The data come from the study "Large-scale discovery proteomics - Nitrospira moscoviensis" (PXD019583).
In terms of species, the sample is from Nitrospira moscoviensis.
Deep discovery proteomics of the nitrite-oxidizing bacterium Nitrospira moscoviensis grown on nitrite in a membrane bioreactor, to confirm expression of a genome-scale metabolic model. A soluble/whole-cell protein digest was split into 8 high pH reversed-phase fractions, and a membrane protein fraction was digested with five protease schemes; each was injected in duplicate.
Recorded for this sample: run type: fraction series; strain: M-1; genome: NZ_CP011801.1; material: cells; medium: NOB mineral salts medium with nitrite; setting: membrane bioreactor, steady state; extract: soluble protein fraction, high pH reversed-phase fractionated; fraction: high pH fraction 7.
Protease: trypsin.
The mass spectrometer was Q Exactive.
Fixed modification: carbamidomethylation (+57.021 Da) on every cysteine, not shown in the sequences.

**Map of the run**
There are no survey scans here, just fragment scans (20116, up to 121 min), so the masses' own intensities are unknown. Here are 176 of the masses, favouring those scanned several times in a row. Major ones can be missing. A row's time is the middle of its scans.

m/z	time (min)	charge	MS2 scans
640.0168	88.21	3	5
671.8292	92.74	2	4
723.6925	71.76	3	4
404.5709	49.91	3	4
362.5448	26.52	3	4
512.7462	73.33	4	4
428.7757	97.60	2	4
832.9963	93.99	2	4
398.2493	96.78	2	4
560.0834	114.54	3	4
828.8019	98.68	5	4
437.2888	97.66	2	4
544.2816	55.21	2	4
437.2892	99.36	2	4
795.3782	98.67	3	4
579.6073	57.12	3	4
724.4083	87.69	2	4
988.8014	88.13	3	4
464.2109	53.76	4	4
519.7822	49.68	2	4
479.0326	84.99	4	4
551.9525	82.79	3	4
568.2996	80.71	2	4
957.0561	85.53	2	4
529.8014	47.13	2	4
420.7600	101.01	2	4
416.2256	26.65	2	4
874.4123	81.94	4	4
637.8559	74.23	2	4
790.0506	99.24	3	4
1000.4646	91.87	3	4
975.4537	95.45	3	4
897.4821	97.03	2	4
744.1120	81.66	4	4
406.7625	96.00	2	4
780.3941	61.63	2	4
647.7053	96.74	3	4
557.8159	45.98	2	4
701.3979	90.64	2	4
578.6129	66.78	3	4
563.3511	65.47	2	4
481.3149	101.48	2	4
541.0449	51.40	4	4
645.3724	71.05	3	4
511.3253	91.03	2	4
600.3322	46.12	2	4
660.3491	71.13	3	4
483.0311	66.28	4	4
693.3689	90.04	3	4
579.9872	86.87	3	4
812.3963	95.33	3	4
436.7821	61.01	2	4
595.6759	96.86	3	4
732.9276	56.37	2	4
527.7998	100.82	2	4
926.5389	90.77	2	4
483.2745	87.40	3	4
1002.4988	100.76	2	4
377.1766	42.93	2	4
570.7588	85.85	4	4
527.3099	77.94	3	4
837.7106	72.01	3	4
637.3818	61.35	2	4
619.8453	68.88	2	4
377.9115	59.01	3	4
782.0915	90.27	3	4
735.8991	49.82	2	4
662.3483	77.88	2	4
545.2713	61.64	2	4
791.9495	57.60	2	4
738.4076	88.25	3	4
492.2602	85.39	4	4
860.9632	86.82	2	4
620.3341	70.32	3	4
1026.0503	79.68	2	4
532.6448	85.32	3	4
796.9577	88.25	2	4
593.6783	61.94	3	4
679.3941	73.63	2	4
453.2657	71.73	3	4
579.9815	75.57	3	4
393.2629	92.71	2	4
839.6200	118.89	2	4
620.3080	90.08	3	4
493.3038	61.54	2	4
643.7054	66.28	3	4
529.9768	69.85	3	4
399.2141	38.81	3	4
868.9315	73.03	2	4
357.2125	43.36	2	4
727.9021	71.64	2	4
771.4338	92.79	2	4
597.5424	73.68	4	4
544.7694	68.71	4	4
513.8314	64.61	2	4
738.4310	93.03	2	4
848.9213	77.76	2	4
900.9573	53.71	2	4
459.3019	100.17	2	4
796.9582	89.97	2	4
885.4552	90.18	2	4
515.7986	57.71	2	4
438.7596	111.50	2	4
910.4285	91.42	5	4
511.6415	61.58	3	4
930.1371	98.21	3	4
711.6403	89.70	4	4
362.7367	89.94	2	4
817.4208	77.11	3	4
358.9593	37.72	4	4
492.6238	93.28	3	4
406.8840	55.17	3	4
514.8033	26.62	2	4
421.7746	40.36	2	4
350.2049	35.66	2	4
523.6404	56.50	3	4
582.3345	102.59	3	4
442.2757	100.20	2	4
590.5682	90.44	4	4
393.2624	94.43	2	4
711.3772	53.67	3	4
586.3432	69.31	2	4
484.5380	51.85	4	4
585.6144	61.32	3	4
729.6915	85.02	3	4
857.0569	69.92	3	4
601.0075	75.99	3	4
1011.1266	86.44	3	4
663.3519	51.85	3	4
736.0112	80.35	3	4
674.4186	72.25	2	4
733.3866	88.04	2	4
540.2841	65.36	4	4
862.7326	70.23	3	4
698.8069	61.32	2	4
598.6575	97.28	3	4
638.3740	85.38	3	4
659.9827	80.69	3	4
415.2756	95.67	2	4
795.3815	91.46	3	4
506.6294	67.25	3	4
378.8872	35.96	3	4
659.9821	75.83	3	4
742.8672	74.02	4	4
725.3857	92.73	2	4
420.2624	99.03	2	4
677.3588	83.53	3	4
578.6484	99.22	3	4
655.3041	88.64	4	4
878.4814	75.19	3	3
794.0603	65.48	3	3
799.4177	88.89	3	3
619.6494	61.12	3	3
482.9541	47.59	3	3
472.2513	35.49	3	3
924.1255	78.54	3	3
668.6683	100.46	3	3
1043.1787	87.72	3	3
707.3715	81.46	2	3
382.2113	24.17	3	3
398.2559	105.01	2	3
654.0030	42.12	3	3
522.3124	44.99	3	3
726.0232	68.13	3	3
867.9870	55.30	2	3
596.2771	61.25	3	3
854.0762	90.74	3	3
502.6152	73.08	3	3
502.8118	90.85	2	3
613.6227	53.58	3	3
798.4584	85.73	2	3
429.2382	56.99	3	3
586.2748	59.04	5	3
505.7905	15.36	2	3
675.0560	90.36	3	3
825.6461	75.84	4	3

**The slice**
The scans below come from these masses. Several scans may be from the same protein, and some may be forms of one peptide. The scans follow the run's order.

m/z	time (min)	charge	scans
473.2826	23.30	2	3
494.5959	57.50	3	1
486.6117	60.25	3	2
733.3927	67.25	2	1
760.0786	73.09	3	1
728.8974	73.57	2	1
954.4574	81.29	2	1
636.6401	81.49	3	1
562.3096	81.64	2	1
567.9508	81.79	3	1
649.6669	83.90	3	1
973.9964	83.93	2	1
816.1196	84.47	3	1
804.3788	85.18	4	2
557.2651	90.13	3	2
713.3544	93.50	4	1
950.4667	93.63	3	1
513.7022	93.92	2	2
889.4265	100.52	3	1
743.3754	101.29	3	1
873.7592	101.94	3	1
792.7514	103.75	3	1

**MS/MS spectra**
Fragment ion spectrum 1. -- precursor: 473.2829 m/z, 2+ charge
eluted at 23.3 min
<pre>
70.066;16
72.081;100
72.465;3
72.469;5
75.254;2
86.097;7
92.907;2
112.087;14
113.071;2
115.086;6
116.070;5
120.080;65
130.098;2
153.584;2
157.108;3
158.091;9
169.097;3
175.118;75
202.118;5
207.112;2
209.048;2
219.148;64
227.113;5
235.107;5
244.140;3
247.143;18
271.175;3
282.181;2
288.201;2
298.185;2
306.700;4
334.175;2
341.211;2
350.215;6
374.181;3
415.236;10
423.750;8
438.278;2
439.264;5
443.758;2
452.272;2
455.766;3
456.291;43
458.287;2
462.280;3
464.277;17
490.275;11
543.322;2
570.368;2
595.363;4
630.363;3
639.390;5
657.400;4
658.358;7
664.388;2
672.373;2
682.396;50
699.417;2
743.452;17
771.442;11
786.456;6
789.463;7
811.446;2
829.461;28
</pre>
Proposed peptides: {"VFSRPALR": 0.99}
Peak annotations: 70.066 -> Imm-P | 72.081 -> Imm-V | 86.097 -> Imm-L/I | 112.087 -> Imm-R-NH3 | 120.080 -> Imm-F | 157.108 -> y(1)-H2O+ | 158.091 -> y(1)-NH3+ | 169.097 -> internal PA | 175.118 -> y(1)+ | 207.112 -> internal FS-CO | 219.148 -> a(2)+ | 235.107 -> internal FS | 244.140 -> internal SR | 247.143 -> b(2)+ | 271.175 -> y(2)-NH3+ | 282.181 -> internal PAL | 288.201 -> y(2)+ | 298.185 -> y(5)-NH3++ | 306.700 -> y(5)++ | 334.175 -> b(3)+ | 341.211 -> y(6)-H2O++ | 350.215 -> y(6)++ | 415.236 -> y(7)-NH3++ | 423.750 -> y(7)++ | 438.278 -> y(4)-H2O+ | 439.264 -> y(4)-NH3+ | 456.291 -> y(4)+ | 462.280 -> a(4)+ | 464.277 -> p-H2O++ | 490.275 -> b(4)+ | 595.363 -> y(5)-NH3+ | 658.358 -> b(6)+ | 682.396 -> y(6)-NH3+ | 699.417 -> y(6)+ | 743.452 -> a(7)+ | 771.442 -> b(7)+ | 829.461 -> y(7)-NH3+

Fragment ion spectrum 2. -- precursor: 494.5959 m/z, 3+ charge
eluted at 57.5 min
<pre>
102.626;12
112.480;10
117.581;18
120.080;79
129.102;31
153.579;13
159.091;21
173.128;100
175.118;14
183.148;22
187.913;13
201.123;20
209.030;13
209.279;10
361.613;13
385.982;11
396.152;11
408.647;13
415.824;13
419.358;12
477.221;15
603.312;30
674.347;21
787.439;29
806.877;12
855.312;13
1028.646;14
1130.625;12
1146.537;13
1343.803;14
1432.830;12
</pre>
Proposed peptides: {"SIFTM(ox)VLAGGKGER": 0.90}
Peak annotations: 120.080 -> Imm-F | 173.128 -> a(2)+ | 175.118 -> y(1)+ | 201.123 -> b(2)+ | 603.312 -> y(6)+ | 674.347 -> y(7)+ | 787.439 -> y(8)+

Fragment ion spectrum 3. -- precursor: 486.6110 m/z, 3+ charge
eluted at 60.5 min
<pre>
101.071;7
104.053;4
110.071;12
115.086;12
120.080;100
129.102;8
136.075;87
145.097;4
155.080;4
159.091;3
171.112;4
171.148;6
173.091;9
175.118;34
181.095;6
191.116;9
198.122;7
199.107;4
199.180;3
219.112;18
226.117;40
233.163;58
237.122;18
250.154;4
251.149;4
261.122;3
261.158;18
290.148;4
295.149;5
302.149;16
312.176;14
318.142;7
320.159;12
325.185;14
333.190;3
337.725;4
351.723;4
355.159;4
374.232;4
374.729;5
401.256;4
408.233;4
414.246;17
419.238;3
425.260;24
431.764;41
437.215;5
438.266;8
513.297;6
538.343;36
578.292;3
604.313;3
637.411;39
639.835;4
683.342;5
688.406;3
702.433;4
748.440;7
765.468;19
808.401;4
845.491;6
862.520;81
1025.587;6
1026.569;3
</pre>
Proposed peptides: {"IFATYPQVILHR": 0.99}
Peak annotations: 101.071 -> Imm-Q | 110.071 -> Imm-H | 120.080 -> Imm-F | 136.075 -> Imm-Y | 145.097 -> internal AT-CO | 155.080 -> internal AT-H2O | 173.091 -> internal AT | 175.118 -> y(1)+ | 191.116 -> internal FA-CO | 198.122 -> internal PQ-CO | 219.112 -> internal FA | 226.117 -> internal PQ | 233.163 -> a(2)+ | 251.149 -> internal LH | 261.122 -> internal YP | 261.158 -> b(2)+ | 295.149 -> y(2)-NH3+ | 302.149 -> internal FAT-H2O | 312.176 -> y(2)+ | 320.159 -> internal FAT | 325.185 -> internal PQV | 374.729 -> y(6)-NH3++ | 408.233 -> y(3)-NH3+ | 425.260 -> y(3)+ | 431.764 -> y(7)++ | 438.266 -> internal PQVI | 513.297 -> y(8)++ | 538.343 -> y(4)+ | 578.292 -> b(5)-H2O+ | 637.411 -> y(5)+ | 688.406 -> internal PQVILH | 748.440 -> y(6)-NH3+ | 765.468 -> y(6)+ | 845.491 -> y(7)-NH3+ | 862.520 -> y(7)+ | 1025.587 -> y(8)+

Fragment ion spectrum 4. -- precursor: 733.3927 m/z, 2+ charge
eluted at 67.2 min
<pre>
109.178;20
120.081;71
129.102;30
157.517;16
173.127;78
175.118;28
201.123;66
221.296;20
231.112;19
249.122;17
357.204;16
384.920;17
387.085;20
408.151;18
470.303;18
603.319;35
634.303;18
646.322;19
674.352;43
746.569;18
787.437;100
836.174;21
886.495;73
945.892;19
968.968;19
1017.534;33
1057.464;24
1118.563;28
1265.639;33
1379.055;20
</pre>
Against scan 2, this peptide measures about 16.00 Da lighter. Shared peaks include that scan's b(2)+, y(1)+, y(6)+, y(7)+ and y(8)+.
Proposed peptides: {"SIFTMVLAGGKGER": 0.99}
Peak annotations: 120.081 -> Imm-F | 173.127 -> a(2)+ | 175.118 -> y(1)+ | 201.123 -> b(2)+ | 231.112 -> internal FT-H2O | 249.122 -> internal FT | 603.319 -> y(6)+ | 674.352 -> y(7)+ | 787.437 -> y(8)+ | 886.495 -> y(9)+ | 1017.534 -> y(10)+

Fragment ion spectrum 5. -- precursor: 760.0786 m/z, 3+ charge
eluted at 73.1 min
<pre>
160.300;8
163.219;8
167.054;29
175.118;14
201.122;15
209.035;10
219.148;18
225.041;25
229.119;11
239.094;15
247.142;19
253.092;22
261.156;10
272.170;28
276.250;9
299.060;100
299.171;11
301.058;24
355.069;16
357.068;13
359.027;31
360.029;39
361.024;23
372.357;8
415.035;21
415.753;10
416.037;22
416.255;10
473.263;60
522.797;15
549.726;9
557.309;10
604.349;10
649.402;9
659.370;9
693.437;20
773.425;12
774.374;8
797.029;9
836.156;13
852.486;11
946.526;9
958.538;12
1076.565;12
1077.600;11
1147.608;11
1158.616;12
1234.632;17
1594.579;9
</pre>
Proposed peptides: {"GRLPGIVHDVSASGATVFLEPR": 0.90}
Peak annotations: 175.118 -> y(1)+ | 272.170 -> y(2)+ | 415.753 -> b(8)++ | 416.255 -> b(8)++ iso1 | 473.263 -> b(9)++ | 522.797 -> b(10)++ | 557.309 -> b(11)-H2O++ | 693.437 -> b(7)+ | 1076.565 -> y(10)+ | 1147.608 -> y(11)+ | 1234.632 -> y(12)+

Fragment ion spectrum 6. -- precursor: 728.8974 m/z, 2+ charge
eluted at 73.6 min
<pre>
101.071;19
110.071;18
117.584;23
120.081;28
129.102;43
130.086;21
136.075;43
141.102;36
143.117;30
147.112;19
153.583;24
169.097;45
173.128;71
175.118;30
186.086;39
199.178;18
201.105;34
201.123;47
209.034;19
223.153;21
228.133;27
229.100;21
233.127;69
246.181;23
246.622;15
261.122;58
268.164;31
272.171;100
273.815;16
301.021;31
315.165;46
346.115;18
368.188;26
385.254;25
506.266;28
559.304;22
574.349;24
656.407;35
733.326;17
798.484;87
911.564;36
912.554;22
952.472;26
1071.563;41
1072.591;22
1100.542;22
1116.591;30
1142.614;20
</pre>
Proposed peptides: {"SINACLAASALIPR": 0.99}
Peak annotations: 173.128 -> a(2)+ | 175.118 -> y(1)+ | 201.123 -> b(2)+ | 272.171 -> y(2)+ | 315.165 -> b(3)+ | 346.115 -> internal NAC | 368.188 -> b(4)-H2O+ | 385.254 -> y(3)+ | 656.407 -> y(6)+ | 798.484 -> y(8)+ | 911.564 -> y(9)+

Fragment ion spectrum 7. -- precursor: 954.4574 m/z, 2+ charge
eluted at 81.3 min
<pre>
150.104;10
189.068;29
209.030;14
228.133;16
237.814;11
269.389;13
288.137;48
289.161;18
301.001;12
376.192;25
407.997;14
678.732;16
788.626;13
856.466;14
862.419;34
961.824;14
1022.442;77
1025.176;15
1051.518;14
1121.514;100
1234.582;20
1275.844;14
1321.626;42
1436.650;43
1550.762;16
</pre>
Proposed peptides: {"MGVALDSIVCGGCIVSGGR": 0.99}
Peak annotations: 189.068 -> b(2)+ | 228.133 -> internal GVA | 288.137 -> b(3)+ | 289.161 -> y(3)+ | 376.192 -> y(4)+ | 862.419 -> y(9)+ | 1022.442 -> y(10)+ | 1121.514 -> y(11)+ | 1234.582 -> y(12)+ | 1321.626 -> y(13)+ | 1436.650 -> y(14)+

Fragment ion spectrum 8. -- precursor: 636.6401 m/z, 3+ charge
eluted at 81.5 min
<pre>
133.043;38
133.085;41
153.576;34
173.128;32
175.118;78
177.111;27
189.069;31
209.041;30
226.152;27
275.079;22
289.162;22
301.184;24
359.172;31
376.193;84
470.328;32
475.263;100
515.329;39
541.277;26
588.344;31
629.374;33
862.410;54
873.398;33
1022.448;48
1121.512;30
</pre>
Same neutral mass as scan 7, in a different charge state and at about the same time. Recurring here: scan 7's b(2)+, y(3)+, y(4)+, y(9)+, y(10)+ and y(11)+.
Proposed peptides: {"MGVALDSIVCGGCIVSGGR": 0.99}
Peak annotations: 133.043 -> Imm-C(cam) | 175.118 -> y(1)+ | 189.069 -> b(2)+ | 275.079 -> internal CGG | 289.162 -> y(3)+ | 359.172 -> b(4)+ | 376.193 -> y(4)+ | 475.263 -> y(5)+ | 588.344 -> y(6)+ | 862.410 -> y(9)+ | 1022.448 -> y(10)+ | 1121.512 -> y(11)+

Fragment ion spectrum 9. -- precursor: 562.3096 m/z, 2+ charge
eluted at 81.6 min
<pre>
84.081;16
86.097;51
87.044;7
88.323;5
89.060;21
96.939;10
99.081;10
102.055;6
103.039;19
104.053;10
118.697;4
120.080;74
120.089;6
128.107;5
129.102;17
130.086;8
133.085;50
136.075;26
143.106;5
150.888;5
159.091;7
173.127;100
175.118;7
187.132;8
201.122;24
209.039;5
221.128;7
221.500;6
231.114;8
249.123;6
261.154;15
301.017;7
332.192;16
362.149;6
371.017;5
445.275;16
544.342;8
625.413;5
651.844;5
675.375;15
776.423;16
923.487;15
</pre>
Compared with scan 4, the neutral mass is about 342.17 Da lighter. The peaks in common include that scan's b(2)+. Moved by the same mass: scan 4's y(6)+ to 261.154 (y(3)+ here), y(7)+ to 332.192 (y(4)+ here), y(8)+ to 445.275 (y(5)+ here), y(9)+ to 544.342 (y(6)+ here), y(10)+ to 675.375 (y(7)+ here).
Proposed peptides: {"SIFTMVLAGGK": 0.99}
Peak annotations: 84.081 -> Imm-K-NH3 | 86.097 -> Imm-L/I | 104.053 -> Imm-M | 120.080 -> Imm-F | 129.102 -> y(1)-H2O+ | 130.086 -> y(1)-NH3+ | 173.127 -> a(2)+ | 201.122 -> b(2)+ | 221.128 -> internal FT-CO | 231.114 -> internal MV | 249.123 -> internal FT | 261.154 -> y(3)+ | 332.192 -> y(4)+ | 445.275 -> y(5)+ | 544.342 -> y(6)+ | 675.375 -> y(7)+ | 776.423 -> y(8)+ | 923.487 -> y(9)+

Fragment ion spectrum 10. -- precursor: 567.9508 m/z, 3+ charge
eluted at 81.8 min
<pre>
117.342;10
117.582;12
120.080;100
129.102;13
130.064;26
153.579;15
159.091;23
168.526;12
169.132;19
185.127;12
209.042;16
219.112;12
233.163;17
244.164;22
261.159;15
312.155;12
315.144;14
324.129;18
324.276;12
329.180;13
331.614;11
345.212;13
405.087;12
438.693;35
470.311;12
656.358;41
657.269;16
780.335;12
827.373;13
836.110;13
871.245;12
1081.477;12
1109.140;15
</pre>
Proposed peptides: {"DHAWFVAFAPVDTPK via the M+1 peak": 0.90}
Peak annotations: 120.080 -> Imm-F | 129.102 -> y(1)-H2O+ | 159.091 -> Imm-W | 219.112 -> internal AF | 244.164 -> y(2)+ | 312.155 -> internal PVD | 324.129 -> b(3)+ | 345.212 -> y(3)+ | 656.358 -> y(6)+ | 657.269 -> b(5)+ | 827.373 -> b(7)+

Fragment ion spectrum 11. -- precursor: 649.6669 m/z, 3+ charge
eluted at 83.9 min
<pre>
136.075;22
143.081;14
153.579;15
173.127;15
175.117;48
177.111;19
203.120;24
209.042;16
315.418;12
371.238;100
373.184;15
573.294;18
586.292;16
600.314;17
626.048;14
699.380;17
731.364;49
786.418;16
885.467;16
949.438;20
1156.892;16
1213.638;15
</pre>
Proposed peptides: {"VPFQNISVLSMGTSDPVR": 0.99}
Peak annotations: 175.117 -> y(1)+ | 371.238 -> y(3)+ | 373.184 -> internal PFQ | 573.294 -> y(5)+ | 586.292 -> b(5)+ | 600.314 -> internal PFQNI | 699.380 -> b(6)+ | 731.364 -> y(7)+ | 786.418 -> b(7)+ | 885.467 -> b(8)+ | 949.438 -> y(9)+

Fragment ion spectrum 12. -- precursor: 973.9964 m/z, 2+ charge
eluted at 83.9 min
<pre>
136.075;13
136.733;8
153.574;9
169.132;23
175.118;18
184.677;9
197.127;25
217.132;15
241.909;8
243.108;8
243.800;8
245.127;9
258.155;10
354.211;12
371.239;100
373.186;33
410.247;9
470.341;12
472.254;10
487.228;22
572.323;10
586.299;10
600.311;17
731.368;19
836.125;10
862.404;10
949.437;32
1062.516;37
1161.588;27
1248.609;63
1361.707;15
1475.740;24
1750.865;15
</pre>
Same neutral mass as scan 11, in a different charge state and at about the same time. Recurring here: scan 11's b(5)+, y(1)+, y(3)+, y(7)+ and y(9)+.
Proposed peptides: {"VPFQNISVLSMGTSDPVR": 0.99}
Peak annotations: 169.132 -> a(2)+ | 175.118 -> y(1)+ | 197.127 -> b(2)+ | 217.132 -> internal PF-CO | 243.108 -> internal QN | 245.127 -> internal PF | 354.211 -> y(3)-NH3+ | 371.239 -> y(3)+ | 373.186 -> internal PFQ | 472.254 -> b(4)+ | 487.228 -> internal PFQN | 586.299 -> b(5)+ | 600.311 -> internal PFQNI | 731.368 -> y(7)+ | 862.404 -> y(8)+ | 949.437 -> y(9)+ | 1062.516 -> y(10)+ | 1161.588 -> y(11)+ | 1248.609 -> y(12)+ | 1361.707 -> y(13)+ | 1475.740 -> y(14)+ | 1750.865 -> y(16)+

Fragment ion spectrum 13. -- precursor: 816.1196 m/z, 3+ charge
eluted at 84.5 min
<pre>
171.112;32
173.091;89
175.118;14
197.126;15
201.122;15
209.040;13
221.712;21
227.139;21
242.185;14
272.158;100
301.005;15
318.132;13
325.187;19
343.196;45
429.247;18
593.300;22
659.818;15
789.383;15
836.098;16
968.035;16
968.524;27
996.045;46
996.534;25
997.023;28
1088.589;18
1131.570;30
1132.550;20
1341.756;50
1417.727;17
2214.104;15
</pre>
Proposed peptides: {"TAVAIGPGLSTHPETVELVQSLVK": 0.90}
Peak annotations: 171.112 -> internal AV | 173.091 -> b(2)+ | 201.122 -> internal LS | 272.158 -> b(3)+ | 325.187 -> b(4)-H2O+ | 343.196 -> b(4)+ | 593.300 -> internal PGLSTH | 996.045 -> y(19)++ | 1341.756 -> y(12)+

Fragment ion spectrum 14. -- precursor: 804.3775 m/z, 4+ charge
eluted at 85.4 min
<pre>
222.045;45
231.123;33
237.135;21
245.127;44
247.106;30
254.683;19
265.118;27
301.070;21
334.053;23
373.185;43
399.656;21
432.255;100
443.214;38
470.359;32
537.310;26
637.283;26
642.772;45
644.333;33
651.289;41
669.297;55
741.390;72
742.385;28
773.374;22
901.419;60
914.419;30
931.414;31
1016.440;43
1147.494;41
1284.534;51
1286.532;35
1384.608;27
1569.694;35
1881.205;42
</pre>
Proposed peptides: {"EYEKHPFPFQ(deam)QLVWVHMDCPPDGSLR via the M+1 peak": 0.35, "EYEKHPFPFQQ(deam)LVWVHMDCPPDGSLR via the M+1 peak": 0.30, "EYEKHPFPFQQLVWVHMDCPPDGSLR via the M+2 peak": 0.20}
Peak annotations for the leading candidate: 237.135 -> internal VH | 245.127 -> internal PF | 265.118 -> a(2)+ | 432.255 -> y(4)+ | 642.772 -> y(11)++ | 644.333 -> y(6)+ | 669.297 -> b(5)-H2O+ | 741.390 -> y(7)+ | 773.374 -> b(12)++ | 901.419 -> y(8)+ | 914.419 -> b(7)-NH3+ | 931.414 -> b(7)+ | 1016.440 -> y(9)+ | 1147.494 -> y(10)+ | 1284.534 -> y(11)+ | 1569.694 -> y(13)+

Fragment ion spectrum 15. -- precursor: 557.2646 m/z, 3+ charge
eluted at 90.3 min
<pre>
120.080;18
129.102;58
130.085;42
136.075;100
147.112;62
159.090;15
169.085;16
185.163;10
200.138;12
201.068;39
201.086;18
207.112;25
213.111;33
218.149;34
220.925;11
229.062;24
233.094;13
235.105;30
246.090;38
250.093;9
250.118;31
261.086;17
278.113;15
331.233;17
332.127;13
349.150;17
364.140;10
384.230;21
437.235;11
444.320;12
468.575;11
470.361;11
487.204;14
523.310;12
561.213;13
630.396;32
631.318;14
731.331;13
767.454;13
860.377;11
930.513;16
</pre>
Proposed peptides: {"MNYAEMYHWLLAK": 0.99}
Peak annotations: 129.102 -> y(1)-H2O+ | 130.085 -> y(1)-NH3+ | 136.075 -> Imm-Y | 147.112 -> y(1)+ | 159.090 -> Imm-W | 200.138 -> y(2)-H2O+ | 201.086 -> internal AE | 207.112 -> internal YA-CO | 218.149 -> y(2)+ | 229.062 -> b(2)-NH3+ | 235.105 -> internal YA | 246.090 -> b(2)+ | 250.118 -> internal NY-CO | 278.113 -> internal NY | 331.233 -> y(3)+ | 332.127 -> internal AEM | 349.150 -> internal NYA | 384.230 -> y(6)++ | 444.320 -> y(4)+ | 487.204 -> internal YHW | 561.213 -> internal EMYH | 630.396 -> y(5)+ | 631.318 -> y(10)++ | 767.454 -> y(6)+ | 930.513 -> y(7)+

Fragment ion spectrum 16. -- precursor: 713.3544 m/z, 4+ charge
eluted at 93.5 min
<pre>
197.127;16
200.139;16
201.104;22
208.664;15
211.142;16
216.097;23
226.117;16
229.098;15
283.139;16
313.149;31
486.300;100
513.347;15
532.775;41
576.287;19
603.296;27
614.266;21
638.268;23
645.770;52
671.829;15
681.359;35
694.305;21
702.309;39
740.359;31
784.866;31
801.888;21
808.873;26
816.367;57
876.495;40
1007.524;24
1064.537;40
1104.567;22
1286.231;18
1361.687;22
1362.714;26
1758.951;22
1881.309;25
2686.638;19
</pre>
Proposed peptides: {"GRWEM(ox)AHYQDLLDIPMYNIPTIR via the M+2 peak": 0.80, "GRW(ox)EMAHYQDLLDIPMYNIPTIR via the M+2 peak": 0.05}
Peak annotations for the leading candidate: 486.300 -> y(4)+ | 645.770 -> b(10)++ | 702.309 -> b(11)++ | 816.367 -> b(13)++ | 876.495 -> y(7)+ | 1007.524 -> y(8)+ | 1104.567 -> y(9)+

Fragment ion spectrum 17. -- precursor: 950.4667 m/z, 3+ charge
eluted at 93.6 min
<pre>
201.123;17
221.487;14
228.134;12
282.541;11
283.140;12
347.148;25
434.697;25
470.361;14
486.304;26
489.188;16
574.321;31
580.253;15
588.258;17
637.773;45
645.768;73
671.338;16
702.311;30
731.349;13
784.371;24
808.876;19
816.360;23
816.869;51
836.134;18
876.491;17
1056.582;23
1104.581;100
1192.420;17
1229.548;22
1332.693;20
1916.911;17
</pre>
Proposed peptides: {"GRWEM(ox)AHYQDLLDIPMYNIPTIR via the M+1 peak": 0.80, "GRW(ox)EMAHYQDLLDIPMYNIPTIR via the M+1 peak": 0.05}
Peak annotations for the leading candidate: 228.134 -> internal NI | 486.304 -> y(4)+ | 588.258 -> b(9)++ | 645.768 -> b(10)++ | 702.311 -> b(11)++ | 816.360 -> b(13)++ | 816.869 -> b(13)++ iso1 | 876.491 -> y(7)+ | 1104.581 -> y(9)+ | 1332.693 -> y(11)+

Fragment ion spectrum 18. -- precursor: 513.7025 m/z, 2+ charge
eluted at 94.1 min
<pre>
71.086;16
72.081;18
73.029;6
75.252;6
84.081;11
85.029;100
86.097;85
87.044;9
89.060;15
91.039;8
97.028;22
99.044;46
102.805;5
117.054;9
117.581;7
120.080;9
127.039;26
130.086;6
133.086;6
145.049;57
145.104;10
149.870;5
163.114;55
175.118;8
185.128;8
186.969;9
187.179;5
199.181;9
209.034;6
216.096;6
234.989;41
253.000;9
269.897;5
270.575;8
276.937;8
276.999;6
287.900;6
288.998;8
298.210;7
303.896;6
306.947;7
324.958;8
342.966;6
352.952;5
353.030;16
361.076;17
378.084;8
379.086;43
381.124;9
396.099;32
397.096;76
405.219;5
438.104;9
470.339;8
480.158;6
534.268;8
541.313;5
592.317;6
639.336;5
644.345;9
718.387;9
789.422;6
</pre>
Proposed peptides: no reliable match

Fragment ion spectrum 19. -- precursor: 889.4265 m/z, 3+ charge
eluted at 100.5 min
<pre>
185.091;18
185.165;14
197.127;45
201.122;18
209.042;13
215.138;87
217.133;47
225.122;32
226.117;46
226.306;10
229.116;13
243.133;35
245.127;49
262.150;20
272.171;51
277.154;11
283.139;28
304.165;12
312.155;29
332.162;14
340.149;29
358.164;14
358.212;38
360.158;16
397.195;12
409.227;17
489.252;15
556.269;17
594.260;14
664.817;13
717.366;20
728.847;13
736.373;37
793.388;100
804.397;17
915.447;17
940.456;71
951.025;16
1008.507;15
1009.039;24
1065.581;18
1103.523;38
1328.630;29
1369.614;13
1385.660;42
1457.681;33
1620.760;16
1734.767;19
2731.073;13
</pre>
Proposed peptides: {"ELSPFLMLDYAGPQYFGPTEHPR via the M+1 peak": 0.99}
Peak annotations: 185.091 -> internal SP | 201.122 -> internal LS | 215.138 -> a(2)+ | 217.133 -> internal PF-CO | 225.122 -> b(2)-H2O+ | 226.117 -> internal PQ | 229.116 -> internal LD | 243.133 -> b(2)+ | 245.127 -> internal PF | 272.171 -> y(2)+ | 283.139 -> internal GPQ | 312.155 -> b(3)-H2O+ | 358.212 -> internal PFL | 360.158 -> internal MLD | 397.195 -> y(7)++ | 409.227 -> y(3)+ | 489.252 -> internal PFLM | 556.269 -> b(5)-H2O+ | 664.817 -> y(11)++ | 728.847 -> y(13)++ | 736.373 -> y(6)+ | 793.388 -> y(7)+ | 940.456 -> y(8)+ | 1103.523 -> y(9)+ | 1328.630 -> y(11)+ | 1385.660 -> y(12)+ | 1734.767 -> y(15)+

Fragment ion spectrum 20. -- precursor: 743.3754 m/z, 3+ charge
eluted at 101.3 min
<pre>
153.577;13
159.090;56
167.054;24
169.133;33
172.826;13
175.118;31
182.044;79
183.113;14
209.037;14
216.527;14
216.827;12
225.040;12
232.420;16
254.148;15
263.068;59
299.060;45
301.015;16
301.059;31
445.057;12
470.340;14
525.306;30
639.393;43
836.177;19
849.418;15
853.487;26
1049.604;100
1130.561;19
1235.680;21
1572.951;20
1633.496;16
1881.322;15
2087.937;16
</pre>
Proposed peptides: {"DM(ox)LDAAGVGFWPVVDHLTLR": 0.90}
Peak annotations: 159.090 -> Imm-W | 175.118 -> y(1)+ | 263.068 -> b(2)+ | 525.306 -> y(9)++ | 639.393 -> y(5)+ | 853.487 -> y(7)+ | 1049.604 -> y(9)+ | 1235.680 -> y(10)+

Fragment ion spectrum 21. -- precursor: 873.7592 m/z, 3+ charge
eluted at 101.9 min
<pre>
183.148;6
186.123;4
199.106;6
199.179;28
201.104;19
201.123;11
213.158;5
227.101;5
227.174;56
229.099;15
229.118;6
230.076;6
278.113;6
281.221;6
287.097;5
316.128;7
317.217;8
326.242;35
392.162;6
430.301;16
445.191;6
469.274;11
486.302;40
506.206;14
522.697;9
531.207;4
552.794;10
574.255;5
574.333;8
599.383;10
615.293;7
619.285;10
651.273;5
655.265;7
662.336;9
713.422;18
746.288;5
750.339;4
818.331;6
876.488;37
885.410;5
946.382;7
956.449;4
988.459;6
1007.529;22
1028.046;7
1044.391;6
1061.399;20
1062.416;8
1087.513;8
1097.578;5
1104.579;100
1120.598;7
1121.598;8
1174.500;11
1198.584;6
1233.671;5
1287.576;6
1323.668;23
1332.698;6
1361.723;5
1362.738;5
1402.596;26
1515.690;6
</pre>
Proposed peptides: {"WEMAHYQDLLDIPMYNIPTIR": 0.99}
Peak annotations: 186.123 -> y(3)-H2O++ | 199.106 -> internal PT | 199.179 -> internal LL-CO | 201.104 -> internal PM-CO | 201.123 -> internal DL-CO | 227.174 -> internal LL | 229.099 -> internal PM | 229.118 -> internal DL | 278.113 -> internal YN | 316.128 -> b(2)+ | 392.162 -> internal PMY | 469.274 -> y(4)-NH3+ | 486.302 -> y(4)+ | 506.206 -> internal PMYN | 522.697 -> b(8)-NH3++ | 531.207 -> b(8)++ | 552.794 -> y(9)++ | 599.383 -> y(5)+ | 619.285 -> internal PMYNI | 655.265 -> b(5)+ | 713.422 -> y(6)+ | 818.331 -> b(6)+ | 876.488 -> y(7)+ | 946.382 -> b(7)+ | 1007.529 -> y(8)+ | 1044.391 -> b(8)-NH3+ | 1061.399 -> b(8)+ | 1104.579 -> y(9)+ | 1174.500 -> b(9)+ | 1287.576 -> b(10)+ | 1332.698 -> y(11)+ | 1402.596 -> b(11)+ | 1515.690 -> b(12)+

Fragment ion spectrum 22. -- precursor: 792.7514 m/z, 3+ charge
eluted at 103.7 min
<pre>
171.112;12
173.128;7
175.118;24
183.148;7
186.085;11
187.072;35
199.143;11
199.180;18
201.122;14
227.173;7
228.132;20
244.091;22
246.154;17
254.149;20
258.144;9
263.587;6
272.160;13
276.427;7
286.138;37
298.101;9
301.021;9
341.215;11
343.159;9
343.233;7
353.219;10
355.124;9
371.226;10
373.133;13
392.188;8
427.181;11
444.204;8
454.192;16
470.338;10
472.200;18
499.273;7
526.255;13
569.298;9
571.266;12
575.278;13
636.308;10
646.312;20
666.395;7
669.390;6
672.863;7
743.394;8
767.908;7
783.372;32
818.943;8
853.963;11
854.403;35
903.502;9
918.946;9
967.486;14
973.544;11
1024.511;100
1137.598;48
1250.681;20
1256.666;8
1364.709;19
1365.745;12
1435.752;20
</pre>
Proposed peptides: {"VGEGEVVATVANLIGLAHAAEEAR": 0.99}
Peak annotations: 171.112 -> internal VA | 173.128 -> internal TV-CO | 175.118 -> y(1)+ | 186.085 -> internal AN | 187.072 -> internal GE | 199.143 -> internal VV | 199.180 -> internal LI-CO | 201.122 -> internal TV | 227.173 -> internal LI | 228.132 -> internal NL | 244.091 -> internal GEG | 246.154 -> y(2)+ | 254.149 -> internal VAT-H2O | 258.144 -> a(3)+ | 272.160 -> internal VAT | 286.138 -> b(3)+ | 341.215 -> internal NLI | 343.159 -> b(4)+ | 371.226 -> internal VVAT | 373.133 -> internal GEGE | 392.188 -> y(7)++ | 444.204 -> a(5)+ | 454.192 -> b(5)-H2O+ | 472.200 -> b(5)+ | 569.298 -> y(11)++ | 571.266 -> b(6)+ | 575.278 -> y(5)+ | 646.312 -> y(6)+ | 767.908 -> y(15)++ | 783.372 -> y(7)+ | 853.963 -> y(17)++ | 854.403 -> y(8)+ | 903.502 -> y(18)++ | 967.486 -> y(9)+ | 1024.511 -> y(10)+ | 1137.598 -> y(11)+ | 1250.681 -> y(12)+ | 1364.709 -> y(13)+ | 1435.752 -> y(14)+

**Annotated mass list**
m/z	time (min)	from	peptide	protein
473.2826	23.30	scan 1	VFSRPALR	Heat shock protein, Hsp20 family (A0A0K2GC20)
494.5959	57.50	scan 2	SIFTM(ox)VLAGGKGER	glgC1
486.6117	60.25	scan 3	IFATYPQVILHR	Putative Tn7-like transposition protein C (A0A0K2G6J0)
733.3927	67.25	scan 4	SIFTMVLAGGKGER	glgC1
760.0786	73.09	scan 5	GRLPGIVHDVSASGATVFLEPR	mutS
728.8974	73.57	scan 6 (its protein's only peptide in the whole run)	SINACLAASALIPR	Putative Methyltransferase type 11 (A0A0K2GGM5) (rests on one peptide)
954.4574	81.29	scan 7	MGVALDSIVCGGCIVSGGR	glgC1
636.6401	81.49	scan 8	MGVALDSIVCGGCIVSGGR	glgC1
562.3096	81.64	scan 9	SIFTMVLAGGK	glgC1
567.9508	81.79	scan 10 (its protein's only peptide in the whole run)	DHAWFVAFAPVDTPK via the M+1 peak	mrdA (rests on one peptide)
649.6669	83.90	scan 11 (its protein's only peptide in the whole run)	VPFQNISVLSMGTSDPVR	Putative Patatin-like phospholipase (A0A0K2GER8) (rests on one peptide)
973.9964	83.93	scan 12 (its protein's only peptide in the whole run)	VPFQNISVLSMGTSDPVR	Putative Patatin-like phospholipase (A0A0K2GER8) (rests on one peptide)
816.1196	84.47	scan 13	TAVAIGPGLSTHPETVELVQSLVK	nnr
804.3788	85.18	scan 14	EYEKHPFPFQ(deam)QLVWVHMDCPPDGSLR via the M+1 peak (uncertain)	Putative Tn7-like transposition protein C (A0A0K2G6J0)
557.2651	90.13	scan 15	MNYAEMYHWLLAK	glgC1
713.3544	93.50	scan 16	GRWEM(ox)AHYQDLLDIPMYNIPTIR via the M+2 peak (site uncertain)	Putative Tn7-like transposition protein C (A0A0K2G6J0)
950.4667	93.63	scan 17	GRWEM(ox)AHYQDLLDIPMYNIPTIR via the M+1 peak (site uncertain)	Putative Tn7-like transposition protein C (A0A0K2G6J0)
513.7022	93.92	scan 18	not assigned	-
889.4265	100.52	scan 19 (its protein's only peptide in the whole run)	ELSPFLMLDYAGPQYFGPTEHPR via the M+1 peak	Putative Quercetin 2,3-dioxygenase (A0A0K2G6A6) (rests on one peptide)
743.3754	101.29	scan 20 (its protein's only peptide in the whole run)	DM(ox)LDAAGVGFWPVVDHLTLR	2-oxoadipate dioxygenase/decarboxylase (A0A0K2GIL1) (rests on one peptide)
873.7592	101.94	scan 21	WEMAHYQDLLDIPMYNIPTIR	Putative Tn7-like transposition protein C (A0A0K2G6J0)
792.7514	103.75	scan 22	VGEGEVVATVANLIGLAHAAEEAR	mutS

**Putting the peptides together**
- Scans 2, 4, 7, 8, 9 and 15: 4 peptides of Glucose-1-phosphate adenylyltransferase (glgC1, A0A0K2GD78). These scans cover residues 3-16, 130-142 and 307-325 of its 412 residues.
- Scans 3, 14, 16, 17 and 21: 4 peptides of Putative Tn7-like transposition protein C (NITMOv2_0118, A0A0K2G6J0). These scans cover residues 14-36 and 160-197 of its 530 residues.
- Scans 5 and 22: 2 peptides of Endonuclease MutS2 (mutS, A0A0K2GA17). These scans cover residues 217-238 and 686-709 of its 809 residues.